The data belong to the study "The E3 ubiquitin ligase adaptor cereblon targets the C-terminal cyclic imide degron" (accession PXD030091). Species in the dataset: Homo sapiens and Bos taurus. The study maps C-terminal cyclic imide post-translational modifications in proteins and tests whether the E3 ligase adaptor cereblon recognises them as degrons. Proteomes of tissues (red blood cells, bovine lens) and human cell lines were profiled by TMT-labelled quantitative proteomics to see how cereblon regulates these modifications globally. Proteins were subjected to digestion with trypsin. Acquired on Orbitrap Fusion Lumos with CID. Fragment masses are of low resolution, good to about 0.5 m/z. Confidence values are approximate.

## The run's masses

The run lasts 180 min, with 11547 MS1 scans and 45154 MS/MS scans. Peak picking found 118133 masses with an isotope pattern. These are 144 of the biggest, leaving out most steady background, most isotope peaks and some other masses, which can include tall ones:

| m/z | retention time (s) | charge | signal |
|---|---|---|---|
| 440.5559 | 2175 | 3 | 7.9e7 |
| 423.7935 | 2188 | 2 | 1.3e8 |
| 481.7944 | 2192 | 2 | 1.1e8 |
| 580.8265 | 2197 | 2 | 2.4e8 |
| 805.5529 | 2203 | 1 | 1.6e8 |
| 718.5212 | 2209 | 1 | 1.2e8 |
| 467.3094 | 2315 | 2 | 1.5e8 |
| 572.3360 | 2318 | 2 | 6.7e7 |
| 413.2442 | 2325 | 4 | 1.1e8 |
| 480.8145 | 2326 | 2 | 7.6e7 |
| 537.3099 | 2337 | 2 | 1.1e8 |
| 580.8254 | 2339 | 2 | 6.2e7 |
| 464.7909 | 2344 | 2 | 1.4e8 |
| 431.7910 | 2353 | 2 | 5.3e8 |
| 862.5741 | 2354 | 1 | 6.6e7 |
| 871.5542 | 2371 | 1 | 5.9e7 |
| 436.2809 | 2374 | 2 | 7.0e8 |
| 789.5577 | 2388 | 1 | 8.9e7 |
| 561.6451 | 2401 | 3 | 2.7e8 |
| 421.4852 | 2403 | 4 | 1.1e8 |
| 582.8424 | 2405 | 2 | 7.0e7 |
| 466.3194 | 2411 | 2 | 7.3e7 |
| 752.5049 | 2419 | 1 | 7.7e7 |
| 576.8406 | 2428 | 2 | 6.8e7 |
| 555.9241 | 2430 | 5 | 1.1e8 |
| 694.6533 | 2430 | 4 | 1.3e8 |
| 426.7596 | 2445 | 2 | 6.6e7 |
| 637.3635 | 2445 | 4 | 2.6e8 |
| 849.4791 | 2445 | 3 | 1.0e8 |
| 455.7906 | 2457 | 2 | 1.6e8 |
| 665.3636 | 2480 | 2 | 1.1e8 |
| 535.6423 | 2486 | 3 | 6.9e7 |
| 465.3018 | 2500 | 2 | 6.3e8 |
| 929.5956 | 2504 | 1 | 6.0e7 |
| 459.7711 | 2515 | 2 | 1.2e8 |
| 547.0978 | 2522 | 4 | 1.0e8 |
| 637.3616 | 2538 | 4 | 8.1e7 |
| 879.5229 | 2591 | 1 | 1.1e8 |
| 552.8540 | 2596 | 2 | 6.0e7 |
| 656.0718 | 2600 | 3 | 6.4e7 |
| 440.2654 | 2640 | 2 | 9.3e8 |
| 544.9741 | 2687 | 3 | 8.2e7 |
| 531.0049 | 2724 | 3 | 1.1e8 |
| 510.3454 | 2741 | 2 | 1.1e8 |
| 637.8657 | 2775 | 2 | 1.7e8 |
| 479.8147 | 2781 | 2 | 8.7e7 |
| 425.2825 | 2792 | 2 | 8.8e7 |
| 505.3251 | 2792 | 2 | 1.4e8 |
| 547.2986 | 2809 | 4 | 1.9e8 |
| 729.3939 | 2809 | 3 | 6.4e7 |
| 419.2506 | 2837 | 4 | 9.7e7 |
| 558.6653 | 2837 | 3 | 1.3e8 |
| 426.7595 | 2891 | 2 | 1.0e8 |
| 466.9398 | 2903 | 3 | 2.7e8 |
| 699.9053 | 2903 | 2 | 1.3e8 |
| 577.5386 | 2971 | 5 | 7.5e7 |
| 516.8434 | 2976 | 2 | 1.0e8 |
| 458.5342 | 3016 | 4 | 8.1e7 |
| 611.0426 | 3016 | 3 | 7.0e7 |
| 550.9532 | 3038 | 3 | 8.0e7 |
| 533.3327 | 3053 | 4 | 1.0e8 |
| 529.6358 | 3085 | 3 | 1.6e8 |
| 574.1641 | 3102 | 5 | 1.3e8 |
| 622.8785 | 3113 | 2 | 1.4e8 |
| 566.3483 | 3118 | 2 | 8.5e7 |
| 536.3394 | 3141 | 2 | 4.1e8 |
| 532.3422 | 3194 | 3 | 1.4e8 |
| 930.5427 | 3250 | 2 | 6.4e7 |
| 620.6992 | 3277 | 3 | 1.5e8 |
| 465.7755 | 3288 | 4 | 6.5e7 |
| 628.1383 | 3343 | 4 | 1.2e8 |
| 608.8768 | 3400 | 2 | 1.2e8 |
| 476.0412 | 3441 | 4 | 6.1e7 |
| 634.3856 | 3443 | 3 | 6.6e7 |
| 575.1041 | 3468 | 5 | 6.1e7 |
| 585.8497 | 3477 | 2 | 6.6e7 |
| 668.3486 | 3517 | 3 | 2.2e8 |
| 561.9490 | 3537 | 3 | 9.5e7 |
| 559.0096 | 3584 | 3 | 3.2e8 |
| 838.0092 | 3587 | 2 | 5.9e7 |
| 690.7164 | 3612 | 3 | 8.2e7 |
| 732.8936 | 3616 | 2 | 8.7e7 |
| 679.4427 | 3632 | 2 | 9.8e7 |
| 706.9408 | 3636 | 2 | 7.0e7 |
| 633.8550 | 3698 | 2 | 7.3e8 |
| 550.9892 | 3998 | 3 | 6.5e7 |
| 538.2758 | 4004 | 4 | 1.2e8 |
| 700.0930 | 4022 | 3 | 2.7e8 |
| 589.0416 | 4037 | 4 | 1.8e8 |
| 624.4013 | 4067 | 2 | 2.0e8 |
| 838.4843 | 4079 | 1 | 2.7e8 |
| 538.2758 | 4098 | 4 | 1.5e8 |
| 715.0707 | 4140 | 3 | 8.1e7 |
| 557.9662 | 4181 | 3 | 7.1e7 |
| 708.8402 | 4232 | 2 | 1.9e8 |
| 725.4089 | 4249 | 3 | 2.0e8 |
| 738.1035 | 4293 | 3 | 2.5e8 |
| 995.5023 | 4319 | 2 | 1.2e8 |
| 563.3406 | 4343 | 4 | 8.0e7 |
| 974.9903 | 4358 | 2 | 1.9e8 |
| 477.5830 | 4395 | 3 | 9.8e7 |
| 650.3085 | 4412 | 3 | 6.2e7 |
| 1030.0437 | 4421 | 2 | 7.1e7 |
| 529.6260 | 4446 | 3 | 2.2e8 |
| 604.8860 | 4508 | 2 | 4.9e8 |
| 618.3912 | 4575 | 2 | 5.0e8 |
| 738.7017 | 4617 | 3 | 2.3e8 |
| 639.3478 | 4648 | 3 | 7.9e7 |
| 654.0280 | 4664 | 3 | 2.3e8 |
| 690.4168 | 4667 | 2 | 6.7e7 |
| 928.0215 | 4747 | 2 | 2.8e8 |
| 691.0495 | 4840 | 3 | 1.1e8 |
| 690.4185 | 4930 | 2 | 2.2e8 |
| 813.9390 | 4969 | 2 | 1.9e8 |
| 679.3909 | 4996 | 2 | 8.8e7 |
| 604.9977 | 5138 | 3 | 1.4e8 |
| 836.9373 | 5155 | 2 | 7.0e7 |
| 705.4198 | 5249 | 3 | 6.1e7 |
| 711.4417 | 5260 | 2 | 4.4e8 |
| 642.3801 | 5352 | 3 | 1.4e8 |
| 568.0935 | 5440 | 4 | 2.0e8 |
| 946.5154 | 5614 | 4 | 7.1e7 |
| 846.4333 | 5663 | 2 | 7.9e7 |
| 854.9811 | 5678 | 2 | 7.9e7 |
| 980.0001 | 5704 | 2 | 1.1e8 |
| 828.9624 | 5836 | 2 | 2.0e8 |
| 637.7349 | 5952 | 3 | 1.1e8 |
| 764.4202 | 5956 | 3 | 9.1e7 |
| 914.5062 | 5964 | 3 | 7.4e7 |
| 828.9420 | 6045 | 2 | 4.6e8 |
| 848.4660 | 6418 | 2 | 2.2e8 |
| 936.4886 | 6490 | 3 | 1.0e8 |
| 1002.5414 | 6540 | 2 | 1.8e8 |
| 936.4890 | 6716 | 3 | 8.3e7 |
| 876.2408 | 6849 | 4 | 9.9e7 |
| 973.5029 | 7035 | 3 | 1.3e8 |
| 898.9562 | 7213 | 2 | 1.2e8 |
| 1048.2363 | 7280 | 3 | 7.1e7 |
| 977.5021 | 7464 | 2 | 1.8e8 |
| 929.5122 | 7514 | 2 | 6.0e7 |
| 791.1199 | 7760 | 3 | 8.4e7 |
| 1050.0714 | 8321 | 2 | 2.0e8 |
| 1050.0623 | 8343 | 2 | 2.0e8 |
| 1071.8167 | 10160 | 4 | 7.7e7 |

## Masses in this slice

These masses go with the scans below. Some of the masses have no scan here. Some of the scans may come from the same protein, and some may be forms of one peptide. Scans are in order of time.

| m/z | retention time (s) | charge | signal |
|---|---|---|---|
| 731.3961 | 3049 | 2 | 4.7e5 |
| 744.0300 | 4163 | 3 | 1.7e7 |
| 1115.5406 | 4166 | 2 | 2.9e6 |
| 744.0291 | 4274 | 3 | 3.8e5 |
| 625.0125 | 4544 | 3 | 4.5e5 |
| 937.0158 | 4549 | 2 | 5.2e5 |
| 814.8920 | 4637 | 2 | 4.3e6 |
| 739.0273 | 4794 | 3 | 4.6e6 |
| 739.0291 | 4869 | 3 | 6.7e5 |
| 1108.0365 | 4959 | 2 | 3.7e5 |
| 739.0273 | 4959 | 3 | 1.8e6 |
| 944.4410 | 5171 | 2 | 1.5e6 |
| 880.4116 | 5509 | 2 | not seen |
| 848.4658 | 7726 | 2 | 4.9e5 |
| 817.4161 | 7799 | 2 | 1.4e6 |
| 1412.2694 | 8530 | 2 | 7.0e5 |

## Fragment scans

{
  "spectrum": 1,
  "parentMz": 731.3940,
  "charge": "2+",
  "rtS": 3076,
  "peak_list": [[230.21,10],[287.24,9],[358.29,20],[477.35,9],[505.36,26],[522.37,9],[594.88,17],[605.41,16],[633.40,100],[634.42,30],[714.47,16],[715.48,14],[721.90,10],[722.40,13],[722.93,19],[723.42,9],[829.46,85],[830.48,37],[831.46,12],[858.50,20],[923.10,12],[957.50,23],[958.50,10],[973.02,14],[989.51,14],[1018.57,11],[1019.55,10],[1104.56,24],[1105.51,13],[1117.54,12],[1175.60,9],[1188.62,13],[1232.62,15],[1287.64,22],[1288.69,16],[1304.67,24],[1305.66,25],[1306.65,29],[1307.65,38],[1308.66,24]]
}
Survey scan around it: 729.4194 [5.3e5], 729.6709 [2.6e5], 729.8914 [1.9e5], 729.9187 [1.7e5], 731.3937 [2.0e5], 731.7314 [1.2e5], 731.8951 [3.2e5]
Match: [+229.1629]-GAFQPQMQAVR
Est. probability: 99%
Assignments: b1 (287.24), b2 (358.29), a3 (477.35), b3 (505.36), a4 (605.41), b4 (633.40), b4 isotope (634.42), precursor-H2O++ (722.40), y7 (829.46), y7 isotope (830.48), b6 (858.50), y8 (957.50), y8 isotope (958.50), b7 (989.51), y9 (1104.56), y9 isotope (1105.51), b8 (1117.54), y10 (1175.60), b9 (1188.62), b10 (1287.64), b10 isotope (1288.69)

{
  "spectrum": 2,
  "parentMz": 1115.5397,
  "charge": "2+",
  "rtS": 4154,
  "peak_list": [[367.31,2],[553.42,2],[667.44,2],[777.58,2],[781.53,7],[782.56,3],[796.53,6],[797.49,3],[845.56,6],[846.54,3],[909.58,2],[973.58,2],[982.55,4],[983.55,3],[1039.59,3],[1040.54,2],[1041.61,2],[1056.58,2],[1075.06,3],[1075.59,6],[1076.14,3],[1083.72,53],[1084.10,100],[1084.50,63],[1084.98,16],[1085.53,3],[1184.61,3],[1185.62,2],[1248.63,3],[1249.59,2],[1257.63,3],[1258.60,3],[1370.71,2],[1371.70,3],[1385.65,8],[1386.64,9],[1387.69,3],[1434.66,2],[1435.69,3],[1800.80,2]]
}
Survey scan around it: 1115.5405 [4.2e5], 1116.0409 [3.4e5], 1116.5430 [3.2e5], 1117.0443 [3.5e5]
Match: [+229.1629]-HWNEWGAFQPQM[+15.9949]QAVR
Est. probability: 90%
Assignments: b1 (367.31), b2 (553.42), b3 (667.44), b4 (796.53), b4 isotope (797.49), y7 (845.56), y7 isotope (846.54), y8 (973.58), b5 (982.55), b5 isotope (983.55), b6 (1039.59), b6 isotope (1040.54), y11 (1248.63), y11 isotope (1249.59), b8 (1257.63), b8 isotope (1258.60), b9 (1385.65), b9 isotope (1386.64), y12 (1434.66)

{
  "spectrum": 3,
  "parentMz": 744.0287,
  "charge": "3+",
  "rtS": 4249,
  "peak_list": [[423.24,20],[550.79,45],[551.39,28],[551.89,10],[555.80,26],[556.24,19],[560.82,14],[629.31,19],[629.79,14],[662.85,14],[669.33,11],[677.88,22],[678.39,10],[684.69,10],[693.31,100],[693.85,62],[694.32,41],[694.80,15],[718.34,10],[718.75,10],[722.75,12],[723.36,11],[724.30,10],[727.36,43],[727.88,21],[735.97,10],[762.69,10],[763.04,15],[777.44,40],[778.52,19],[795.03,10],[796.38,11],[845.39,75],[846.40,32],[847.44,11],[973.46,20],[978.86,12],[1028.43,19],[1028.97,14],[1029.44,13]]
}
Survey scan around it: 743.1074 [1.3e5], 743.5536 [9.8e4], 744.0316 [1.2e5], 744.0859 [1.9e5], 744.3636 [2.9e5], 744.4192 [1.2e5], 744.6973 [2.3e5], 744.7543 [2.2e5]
The same neutral mass as scan 2, at another charge, but 2 min later. Recurring here: scan 2's b4, y7 and y8.
Match: [+229.1629]-HWNEWGAFQPQM[+15.9949]QAVR
Est. probability: 90%
Assignments: y7++ (423.24), b7++ (555.80), y9++ (560.82), b8++ (629.31), b9++ (693.31), y12++ (718.34), b4 (796.38), y7 (845.39), y7 isotope (846.40), y8 (973.46), b14++ (978.86), b15++ (1028.43)

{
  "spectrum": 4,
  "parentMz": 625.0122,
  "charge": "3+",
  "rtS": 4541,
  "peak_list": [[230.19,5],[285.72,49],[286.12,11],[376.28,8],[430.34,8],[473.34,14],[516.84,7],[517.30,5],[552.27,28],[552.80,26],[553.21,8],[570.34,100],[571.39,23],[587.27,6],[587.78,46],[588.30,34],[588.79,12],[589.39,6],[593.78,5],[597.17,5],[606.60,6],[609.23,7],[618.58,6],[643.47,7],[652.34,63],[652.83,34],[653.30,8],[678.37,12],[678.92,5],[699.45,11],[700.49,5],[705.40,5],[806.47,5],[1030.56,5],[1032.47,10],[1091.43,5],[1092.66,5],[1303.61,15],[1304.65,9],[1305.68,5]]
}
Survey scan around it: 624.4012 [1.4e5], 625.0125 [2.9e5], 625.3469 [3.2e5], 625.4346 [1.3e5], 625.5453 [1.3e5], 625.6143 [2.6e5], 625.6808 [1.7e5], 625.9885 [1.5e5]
Match: [+229.1629]-EGC[+57.0215]FPVLAAEPPK[+229.1629]
Est. probability: 90%
Assignments: y3++ (285.72), y1 (376.28), y2 (473.34), b7++ (516.84), b8++ or y3-H2O (552.27), y3 (570.34), y3 isotope (571.39), b9++ (587.78), b10-H2O++ (643.47), b10++ (652.34), y4 (699.45), y4 isotope (700.49), b4-H2O (705.40), b7 (1032.47), b10 (1303.61), b10 isotope (1304.65)

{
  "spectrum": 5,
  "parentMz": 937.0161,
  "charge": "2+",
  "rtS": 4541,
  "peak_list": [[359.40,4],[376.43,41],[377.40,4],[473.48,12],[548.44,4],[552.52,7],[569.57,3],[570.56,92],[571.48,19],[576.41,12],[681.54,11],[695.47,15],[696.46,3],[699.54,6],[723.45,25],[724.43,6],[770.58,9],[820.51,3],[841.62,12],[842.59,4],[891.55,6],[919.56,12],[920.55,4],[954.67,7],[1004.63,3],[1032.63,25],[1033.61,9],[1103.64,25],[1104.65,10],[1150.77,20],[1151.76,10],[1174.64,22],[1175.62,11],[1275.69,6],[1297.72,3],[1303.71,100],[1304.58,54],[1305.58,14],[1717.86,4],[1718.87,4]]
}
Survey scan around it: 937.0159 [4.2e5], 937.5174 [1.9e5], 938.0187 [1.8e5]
The same neutral mass as scan 4, in a different charge state and at about the same time. Recurring here: that scan's b7, b10, y1, y2, y3 and y4.
Match: [+229.1629]-EGC[+57.0215]FPVLAAEPPK[+229.1629]
Est. probability: 99%
Assignments: y1 (376.43), y1 isotope (377.40), y2 (473.48), a3 (548.44), y3-H2O (552.52), y3 (570.56), y3 isotope (571.48), b3 (576.41), y4-H2O (681.54), a4 (695.47), y4 (699.54), b4 (723.45), b4 isotope (724.43), y5 (770.58), b5 (820.51), y6 (841.62), y6 isotope (842.59), a6 (891.55), b6 (919.56), b6 isotope (920.55), y7 (954.67), a7 (1004.63), b7 (1032.63), b7 isotope (1033.61), b8 (1103.64), b8 isotope (1104.65), y9 (1150.77), y9 isotope (1151.76), b9 (1174.64), b9 isotope (1175.62), a10 (1275.69), b10 (1303.71), b10 isotope (1304.58)

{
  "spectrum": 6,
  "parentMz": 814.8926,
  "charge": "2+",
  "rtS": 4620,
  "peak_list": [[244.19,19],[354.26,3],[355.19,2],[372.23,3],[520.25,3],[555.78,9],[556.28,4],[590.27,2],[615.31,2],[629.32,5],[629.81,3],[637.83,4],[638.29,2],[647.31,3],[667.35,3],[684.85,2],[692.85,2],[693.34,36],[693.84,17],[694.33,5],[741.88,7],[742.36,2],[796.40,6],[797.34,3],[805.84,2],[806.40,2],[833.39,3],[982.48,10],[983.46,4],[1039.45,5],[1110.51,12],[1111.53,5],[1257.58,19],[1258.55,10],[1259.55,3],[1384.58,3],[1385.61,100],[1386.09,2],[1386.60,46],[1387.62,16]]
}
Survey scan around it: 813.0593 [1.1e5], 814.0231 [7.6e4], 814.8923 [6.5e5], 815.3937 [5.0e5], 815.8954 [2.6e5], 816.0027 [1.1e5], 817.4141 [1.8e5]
Compared with scan 3, this peptide measures about 601.29 Da lighter. Shared peaks include that scan's b4, b7++ and b9++. Moved by the same mass: that scan's y7 to 244.19 (y2 here), y8 to 372.23 (y3 here).
Match: [+229.1629]-HWNEWGAFQPQ
Est. probability: 99%
Assignments: y2 (244.19), y3-H2O (354.26), y3 (372.23), b6++ (520.25), b7++ (555.78), y5 (590.27), y6 (647.31), b3 (667.35), b9++ (693.34), b10++ (741.88), b4 (796.40), b4 isotope (797.34), y7 (833.39), b5 (982.48), b5 isotope (983.46), b6 (1039.45), b7 (1110.51), b7 isotope (1111.53), b8 (1257.58), b8 isotope (1258.55), b9 (1385.61)

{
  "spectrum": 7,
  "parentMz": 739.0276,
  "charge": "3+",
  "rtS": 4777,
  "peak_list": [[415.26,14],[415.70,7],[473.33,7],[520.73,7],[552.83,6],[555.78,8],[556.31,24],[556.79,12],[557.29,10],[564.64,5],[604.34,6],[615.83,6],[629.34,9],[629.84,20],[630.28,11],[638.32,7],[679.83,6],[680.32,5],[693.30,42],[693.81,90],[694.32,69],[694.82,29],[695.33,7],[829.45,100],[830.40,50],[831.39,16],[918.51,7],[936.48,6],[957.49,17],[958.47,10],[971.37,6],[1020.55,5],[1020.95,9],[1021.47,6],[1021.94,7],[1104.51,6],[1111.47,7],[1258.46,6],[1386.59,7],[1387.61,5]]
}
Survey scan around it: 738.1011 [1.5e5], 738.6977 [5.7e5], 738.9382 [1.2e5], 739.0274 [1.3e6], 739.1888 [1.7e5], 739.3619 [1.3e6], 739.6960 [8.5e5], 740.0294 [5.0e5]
Relative to scan 3, the neutral mass is about 15.00 Da lighter. The peaks in common include that scan's b9++. Shifted by that mass, divided by the ion's charge: scan 3's b14++ to 971.37, b15++ to 1020.95, y7++ to 415.26, y9++ to 552.83.
Match: [+229.1629]-HWN[+0.9840]EWGAFQPQMQAVR
Est. probability: 80%
Other possibilities: something unlisted, 20%
Assignments: y7++ (415.26), y4 (473.33), b6++ (520.73), y9++ (552.83), b7++ (556.31), y5 (604.34), b8++ (629.84), b9++ (693.81), y7 (829.45), y7 isotope (830.40), y8 (957.49), y8 isotope (958.47), b14++ (971.37), b15++ (1020.95), y9 (1104.51), b7 (1111.47), b8 (1258.46), b9 (1386.59), b9 isotope (1387.61)

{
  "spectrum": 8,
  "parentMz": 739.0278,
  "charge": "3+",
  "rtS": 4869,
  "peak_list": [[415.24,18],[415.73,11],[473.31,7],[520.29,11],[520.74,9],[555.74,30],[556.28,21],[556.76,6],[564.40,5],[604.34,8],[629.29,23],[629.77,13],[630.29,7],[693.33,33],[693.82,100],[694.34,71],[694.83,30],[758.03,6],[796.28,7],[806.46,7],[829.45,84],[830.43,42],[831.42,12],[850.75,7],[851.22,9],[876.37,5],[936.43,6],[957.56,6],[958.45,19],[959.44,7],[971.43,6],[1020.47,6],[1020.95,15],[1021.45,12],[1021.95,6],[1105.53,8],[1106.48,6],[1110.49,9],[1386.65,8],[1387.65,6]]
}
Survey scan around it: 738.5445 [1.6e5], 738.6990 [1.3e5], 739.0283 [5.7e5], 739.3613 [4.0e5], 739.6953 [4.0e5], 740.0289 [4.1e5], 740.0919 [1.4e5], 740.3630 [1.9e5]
Against scan 3, this peptide measures about 15.00 Da lighter. The peaks in common include that scan's b4, b7++ and b8++. Moved by the same mass, divided by the ion's charge: that scan's b14++ to 971.43, b15++ to 1020.95, y7++ to 415.24, y8 to 958.45.
Match: [+229.1629]-HWNEWGAFQ[+0.9840]PQMQAVR
Est. probability: 90%
Other possibilities: [+229.1629]-HWNEWGAFQPQ[+0.9840]MQAVR, 5%
Assignments for the leading candidate: y7++ (415.24), y4 (473.31), b6++ (520.29), b7++ (555.74), y5 (604.34), b8++ (629.29), b9++ (693.82), b4 (796.28), b11++ (806.46), y7 (829.45), y7 isotope (830.43), b13++ (936.43), y8 (958.45), y8 isotope (959.44), b14++ (971.43), b15++ (1020.95), y9 (1105.53), y9 isotope (1106.48), b7 (1110.49), b9 (1386.65), b9 isotope (1387.65)

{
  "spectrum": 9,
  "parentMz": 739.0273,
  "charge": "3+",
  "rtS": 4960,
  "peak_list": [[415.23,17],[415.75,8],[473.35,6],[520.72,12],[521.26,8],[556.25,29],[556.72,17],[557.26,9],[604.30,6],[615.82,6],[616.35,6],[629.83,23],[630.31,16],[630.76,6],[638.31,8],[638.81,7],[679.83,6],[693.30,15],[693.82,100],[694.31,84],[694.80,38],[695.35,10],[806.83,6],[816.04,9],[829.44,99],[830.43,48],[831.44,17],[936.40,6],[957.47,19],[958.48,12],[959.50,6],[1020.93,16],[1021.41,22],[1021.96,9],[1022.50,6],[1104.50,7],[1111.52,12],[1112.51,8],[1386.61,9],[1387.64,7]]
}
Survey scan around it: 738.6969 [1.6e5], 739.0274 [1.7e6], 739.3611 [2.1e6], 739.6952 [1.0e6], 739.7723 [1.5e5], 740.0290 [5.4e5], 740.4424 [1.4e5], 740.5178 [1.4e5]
The same precursor as scan 8, but 2 min later. A modification may sit on another residue here, which would move the fragments between the two sites. The peaks in common include scan 8's b9++, b11++, b13++, b15++, y4, y5, y7 and y7++.
Match: [+229.1629]-HWN[+0.9840]EWGAFQPQMQAVR
Est. probability: 90%
Assignments: y7++ (415.23), y4 (473.35), b6++ (520.72), b7++ (556.25), y5 (604.30), b8++ (629.83), b9++ (693.82), b11++ (806.83), y7 (829.44), y7 isotope (830.43), b13++ (936.40), y8 (957.47), y8 isotope (958.48), b15++ (1021.41), y9 (1104.50), b7 (1111.52), b7 isotope (1112.51), b9 (1386.61), b9 isotope (1387.64)

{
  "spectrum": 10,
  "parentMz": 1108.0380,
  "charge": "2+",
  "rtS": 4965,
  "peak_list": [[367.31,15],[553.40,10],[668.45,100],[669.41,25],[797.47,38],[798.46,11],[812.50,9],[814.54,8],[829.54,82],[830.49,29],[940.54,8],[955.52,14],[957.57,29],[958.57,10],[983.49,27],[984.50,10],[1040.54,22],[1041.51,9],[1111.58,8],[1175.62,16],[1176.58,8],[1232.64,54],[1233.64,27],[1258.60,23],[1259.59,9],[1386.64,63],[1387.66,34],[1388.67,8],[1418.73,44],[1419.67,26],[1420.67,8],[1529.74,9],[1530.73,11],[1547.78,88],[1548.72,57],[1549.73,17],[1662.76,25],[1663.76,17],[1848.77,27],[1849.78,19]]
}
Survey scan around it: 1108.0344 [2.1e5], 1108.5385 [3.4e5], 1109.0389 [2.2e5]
The same neutral mass as scan 9, at another charge and at about the same time. The peaks in common include that scan's b7, b9, y7 and y8.
Match: [+229.1629]-HWN[+0.9840]EWGAFQPQMQAVR
Est. probability: 99%
Assignments: b1 (367.31), b2 (553.40), b3 (668.45), b3 isotope (669.41), b4 (797.47), b4 isotope (798.46), y7-NH3 (812.50), y7 (829.54), y7 isotope (830.49), y8-NH3 (940.54), a5 (955.52), y8 (957.57), y8 isotope (958.57), b5 (983.49), b5 isotope (984.50), b6 (1040.54), b6 isotope (1041.51), b7 (1111.58), y10 (1175.62), y10 isotope (1176.58), y11 (1232.64), y11 isotope (1233.64), b8 (1258.60), b8 isotope (1259.59), b9 (1386.64), b9 isotope (1387.66), y12 (1418.73), y12 isotope (1419.67), y13-H2O (1529.74), y13-NH3 (1530.73), y13 (1547.78), y13 isotope (1548.72), y14 (1662.76), y14 isotope (1663.76), y15 (1848.77), y15 isotope (1849.78)

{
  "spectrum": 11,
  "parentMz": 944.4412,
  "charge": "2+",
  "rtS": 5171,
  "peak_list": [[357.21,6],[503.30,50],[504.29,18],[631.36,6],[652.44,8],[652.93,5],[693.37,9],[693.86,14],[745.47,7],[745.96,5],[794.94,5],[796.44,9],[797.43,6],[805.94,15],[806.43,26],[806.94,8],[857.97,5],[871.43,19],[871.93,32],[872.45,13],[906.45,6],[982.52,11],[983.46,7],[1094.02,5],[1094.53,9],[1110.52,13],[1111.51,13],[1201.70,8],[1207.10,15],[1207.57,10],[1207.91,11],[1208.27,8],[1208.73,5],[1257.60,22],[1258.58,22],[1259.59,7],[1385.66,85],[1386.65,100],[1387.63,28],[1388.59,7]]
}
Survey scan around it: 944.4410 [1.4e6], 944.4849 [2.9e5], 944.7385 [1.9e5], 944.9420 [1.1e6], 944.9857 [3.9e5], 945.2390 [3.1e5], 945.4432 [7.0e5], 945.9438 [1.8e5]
Relative to scan 6, this peptide measures about 259.10 Da heavier. Shared peaks include scan 6's b4, b5, b7, b8, b9 and b9++. Moved by the same mass, divided by the ion's charge: that scan's b10++ to 871.43 (b12++ here), y2 to 503.30 (y4 here), y3 to 631.36 (y5 here), y6 to 906.45 (y8 here).
Match: [+229.1629]-HWNEWGAFQPQMQ
Est. probability: 99%
Assignments: y4 (503.30), y4 isotope (504.29), y5 (631.36), b9++ (693.37), b4 (796.44), b4 isotope (797.43), b11++ (805.94), b12++ (871.43), y8 (906.45), b5 (982.52), b5 isotope (983.46), b7 (1110.52), b8 (1257.60), b9 (1385.66)

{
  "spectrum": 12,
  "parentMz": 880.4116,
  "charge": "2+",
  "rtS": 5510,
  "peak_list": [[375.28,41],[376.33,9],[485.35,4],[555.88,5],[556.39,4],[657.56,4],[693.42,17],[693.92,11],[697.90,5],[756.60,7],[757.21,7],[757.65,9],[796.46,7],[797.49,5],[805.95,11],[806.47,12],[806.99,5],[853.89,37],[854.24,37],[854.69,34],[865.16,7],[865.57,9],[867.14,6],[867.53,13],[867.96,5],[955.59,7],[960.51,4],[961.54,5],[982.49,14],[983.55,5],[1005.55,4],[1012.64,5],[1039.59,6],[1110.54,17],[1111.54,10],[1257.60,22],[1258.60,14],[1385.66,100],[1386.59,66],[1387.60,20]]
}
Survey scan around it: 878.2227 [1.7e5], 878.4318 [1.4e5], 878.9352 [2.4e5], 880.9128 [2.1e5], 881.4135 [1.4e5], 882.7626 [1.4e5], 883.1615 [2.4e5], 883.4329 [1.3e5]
Against scan 11, the neutral mass is about 128.06 Da lighter. Recurring here: scan 11's b4, b5, b7, b8, b9, b9++ and b11++. Shifted by that mass: scan 11's y4 to 375.28 (y3 here).
Match: [+229.1629]-HWNEWGAFQPQM
Est. probability: 99%
Assignments: y3 (375.28), y3 isotope (376.33), y4-H2O (485.35), b7++ (555.88), b9++ (693.42), b4 (796.46), b11++ (805.95), b5 (982.49), b5 isotope (983.55), b6 (1039.59), b7 (1110.54), b7 isotope (1111.54), b8 (1257.60), b8 isotope (1258.60), b9 (1385.66), b9 isotope (1386.59)

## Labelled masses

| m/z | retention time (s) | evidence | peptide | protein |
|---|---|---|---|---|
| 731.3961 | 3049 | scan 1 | [+229.1629]-GAFQPQMQAVR | CRYBB1 |
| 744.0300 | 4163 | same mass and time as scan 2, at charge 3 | [+229.1629]-HWNEWGAFQPQM[+15.9949]QAVR | CRYBB1 |
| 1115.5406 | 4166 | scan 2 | [+229.1629]-HWNEWGAFQPQM[+15.9949]QAVR | CRYBB1 |
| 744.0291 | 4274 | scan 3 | [+229.1629]-HWNEWGAFQPQM[+15.9949]QAVR | CRYBB1 |
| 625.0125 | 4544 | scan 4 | [+229.1629]-EGC[+57.0215]FPVLAAEPPK[+229.1629] | CRYBB1 |
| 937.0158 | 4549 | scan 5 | [+229.1629]-EGC[+57.0215]FPVLAAEPPK[+229.1629] | CRYBB1 |
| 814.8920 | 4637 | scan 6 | [+229.1629]-HWNEWGAFQPQ | CRYBB1 |
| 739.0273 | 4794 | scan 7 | [+229.1629]-HWN[+0.9840]EWGAFQPQMQAVR (uncertain) | CRYBB1, if the peptide is right |
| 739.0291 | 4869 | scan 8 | [+229.1629]-HWNEWGAFQ[+0.9840]PQMQAVR (site uncertain) | CRYBB1 |
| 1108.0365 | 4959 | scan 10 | [+229.1629]-HWN[+0.9840]EWGAFQPQMQAVR | CRYBB1 |
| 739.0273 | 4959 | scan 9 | [+229.1629]-HWN[+0.9840]EWGAFQPQMQAVR | CRYBB1 |
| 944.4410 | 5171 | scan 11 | [+229.1629]-HWNEWGAFQPQMQ | CRYBB1 |
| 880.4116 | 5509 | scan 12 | [+229.1629]-HWNEWGAFQPQM | CRYBB1 |
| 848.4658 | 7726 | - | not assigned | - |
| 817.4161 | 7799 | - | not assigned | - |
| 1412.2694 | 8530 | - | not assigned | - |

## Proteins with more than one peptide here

- Scans 1, 2, 3, 4, 5, 6, 8, 9, 10, 11 and 12: 6 peptides of Beta-crystallin B1 (CRYBB1, P07318). These scans cover residues 216-231 and 241-253 of its 253 residues. Scan 7 may belong here too.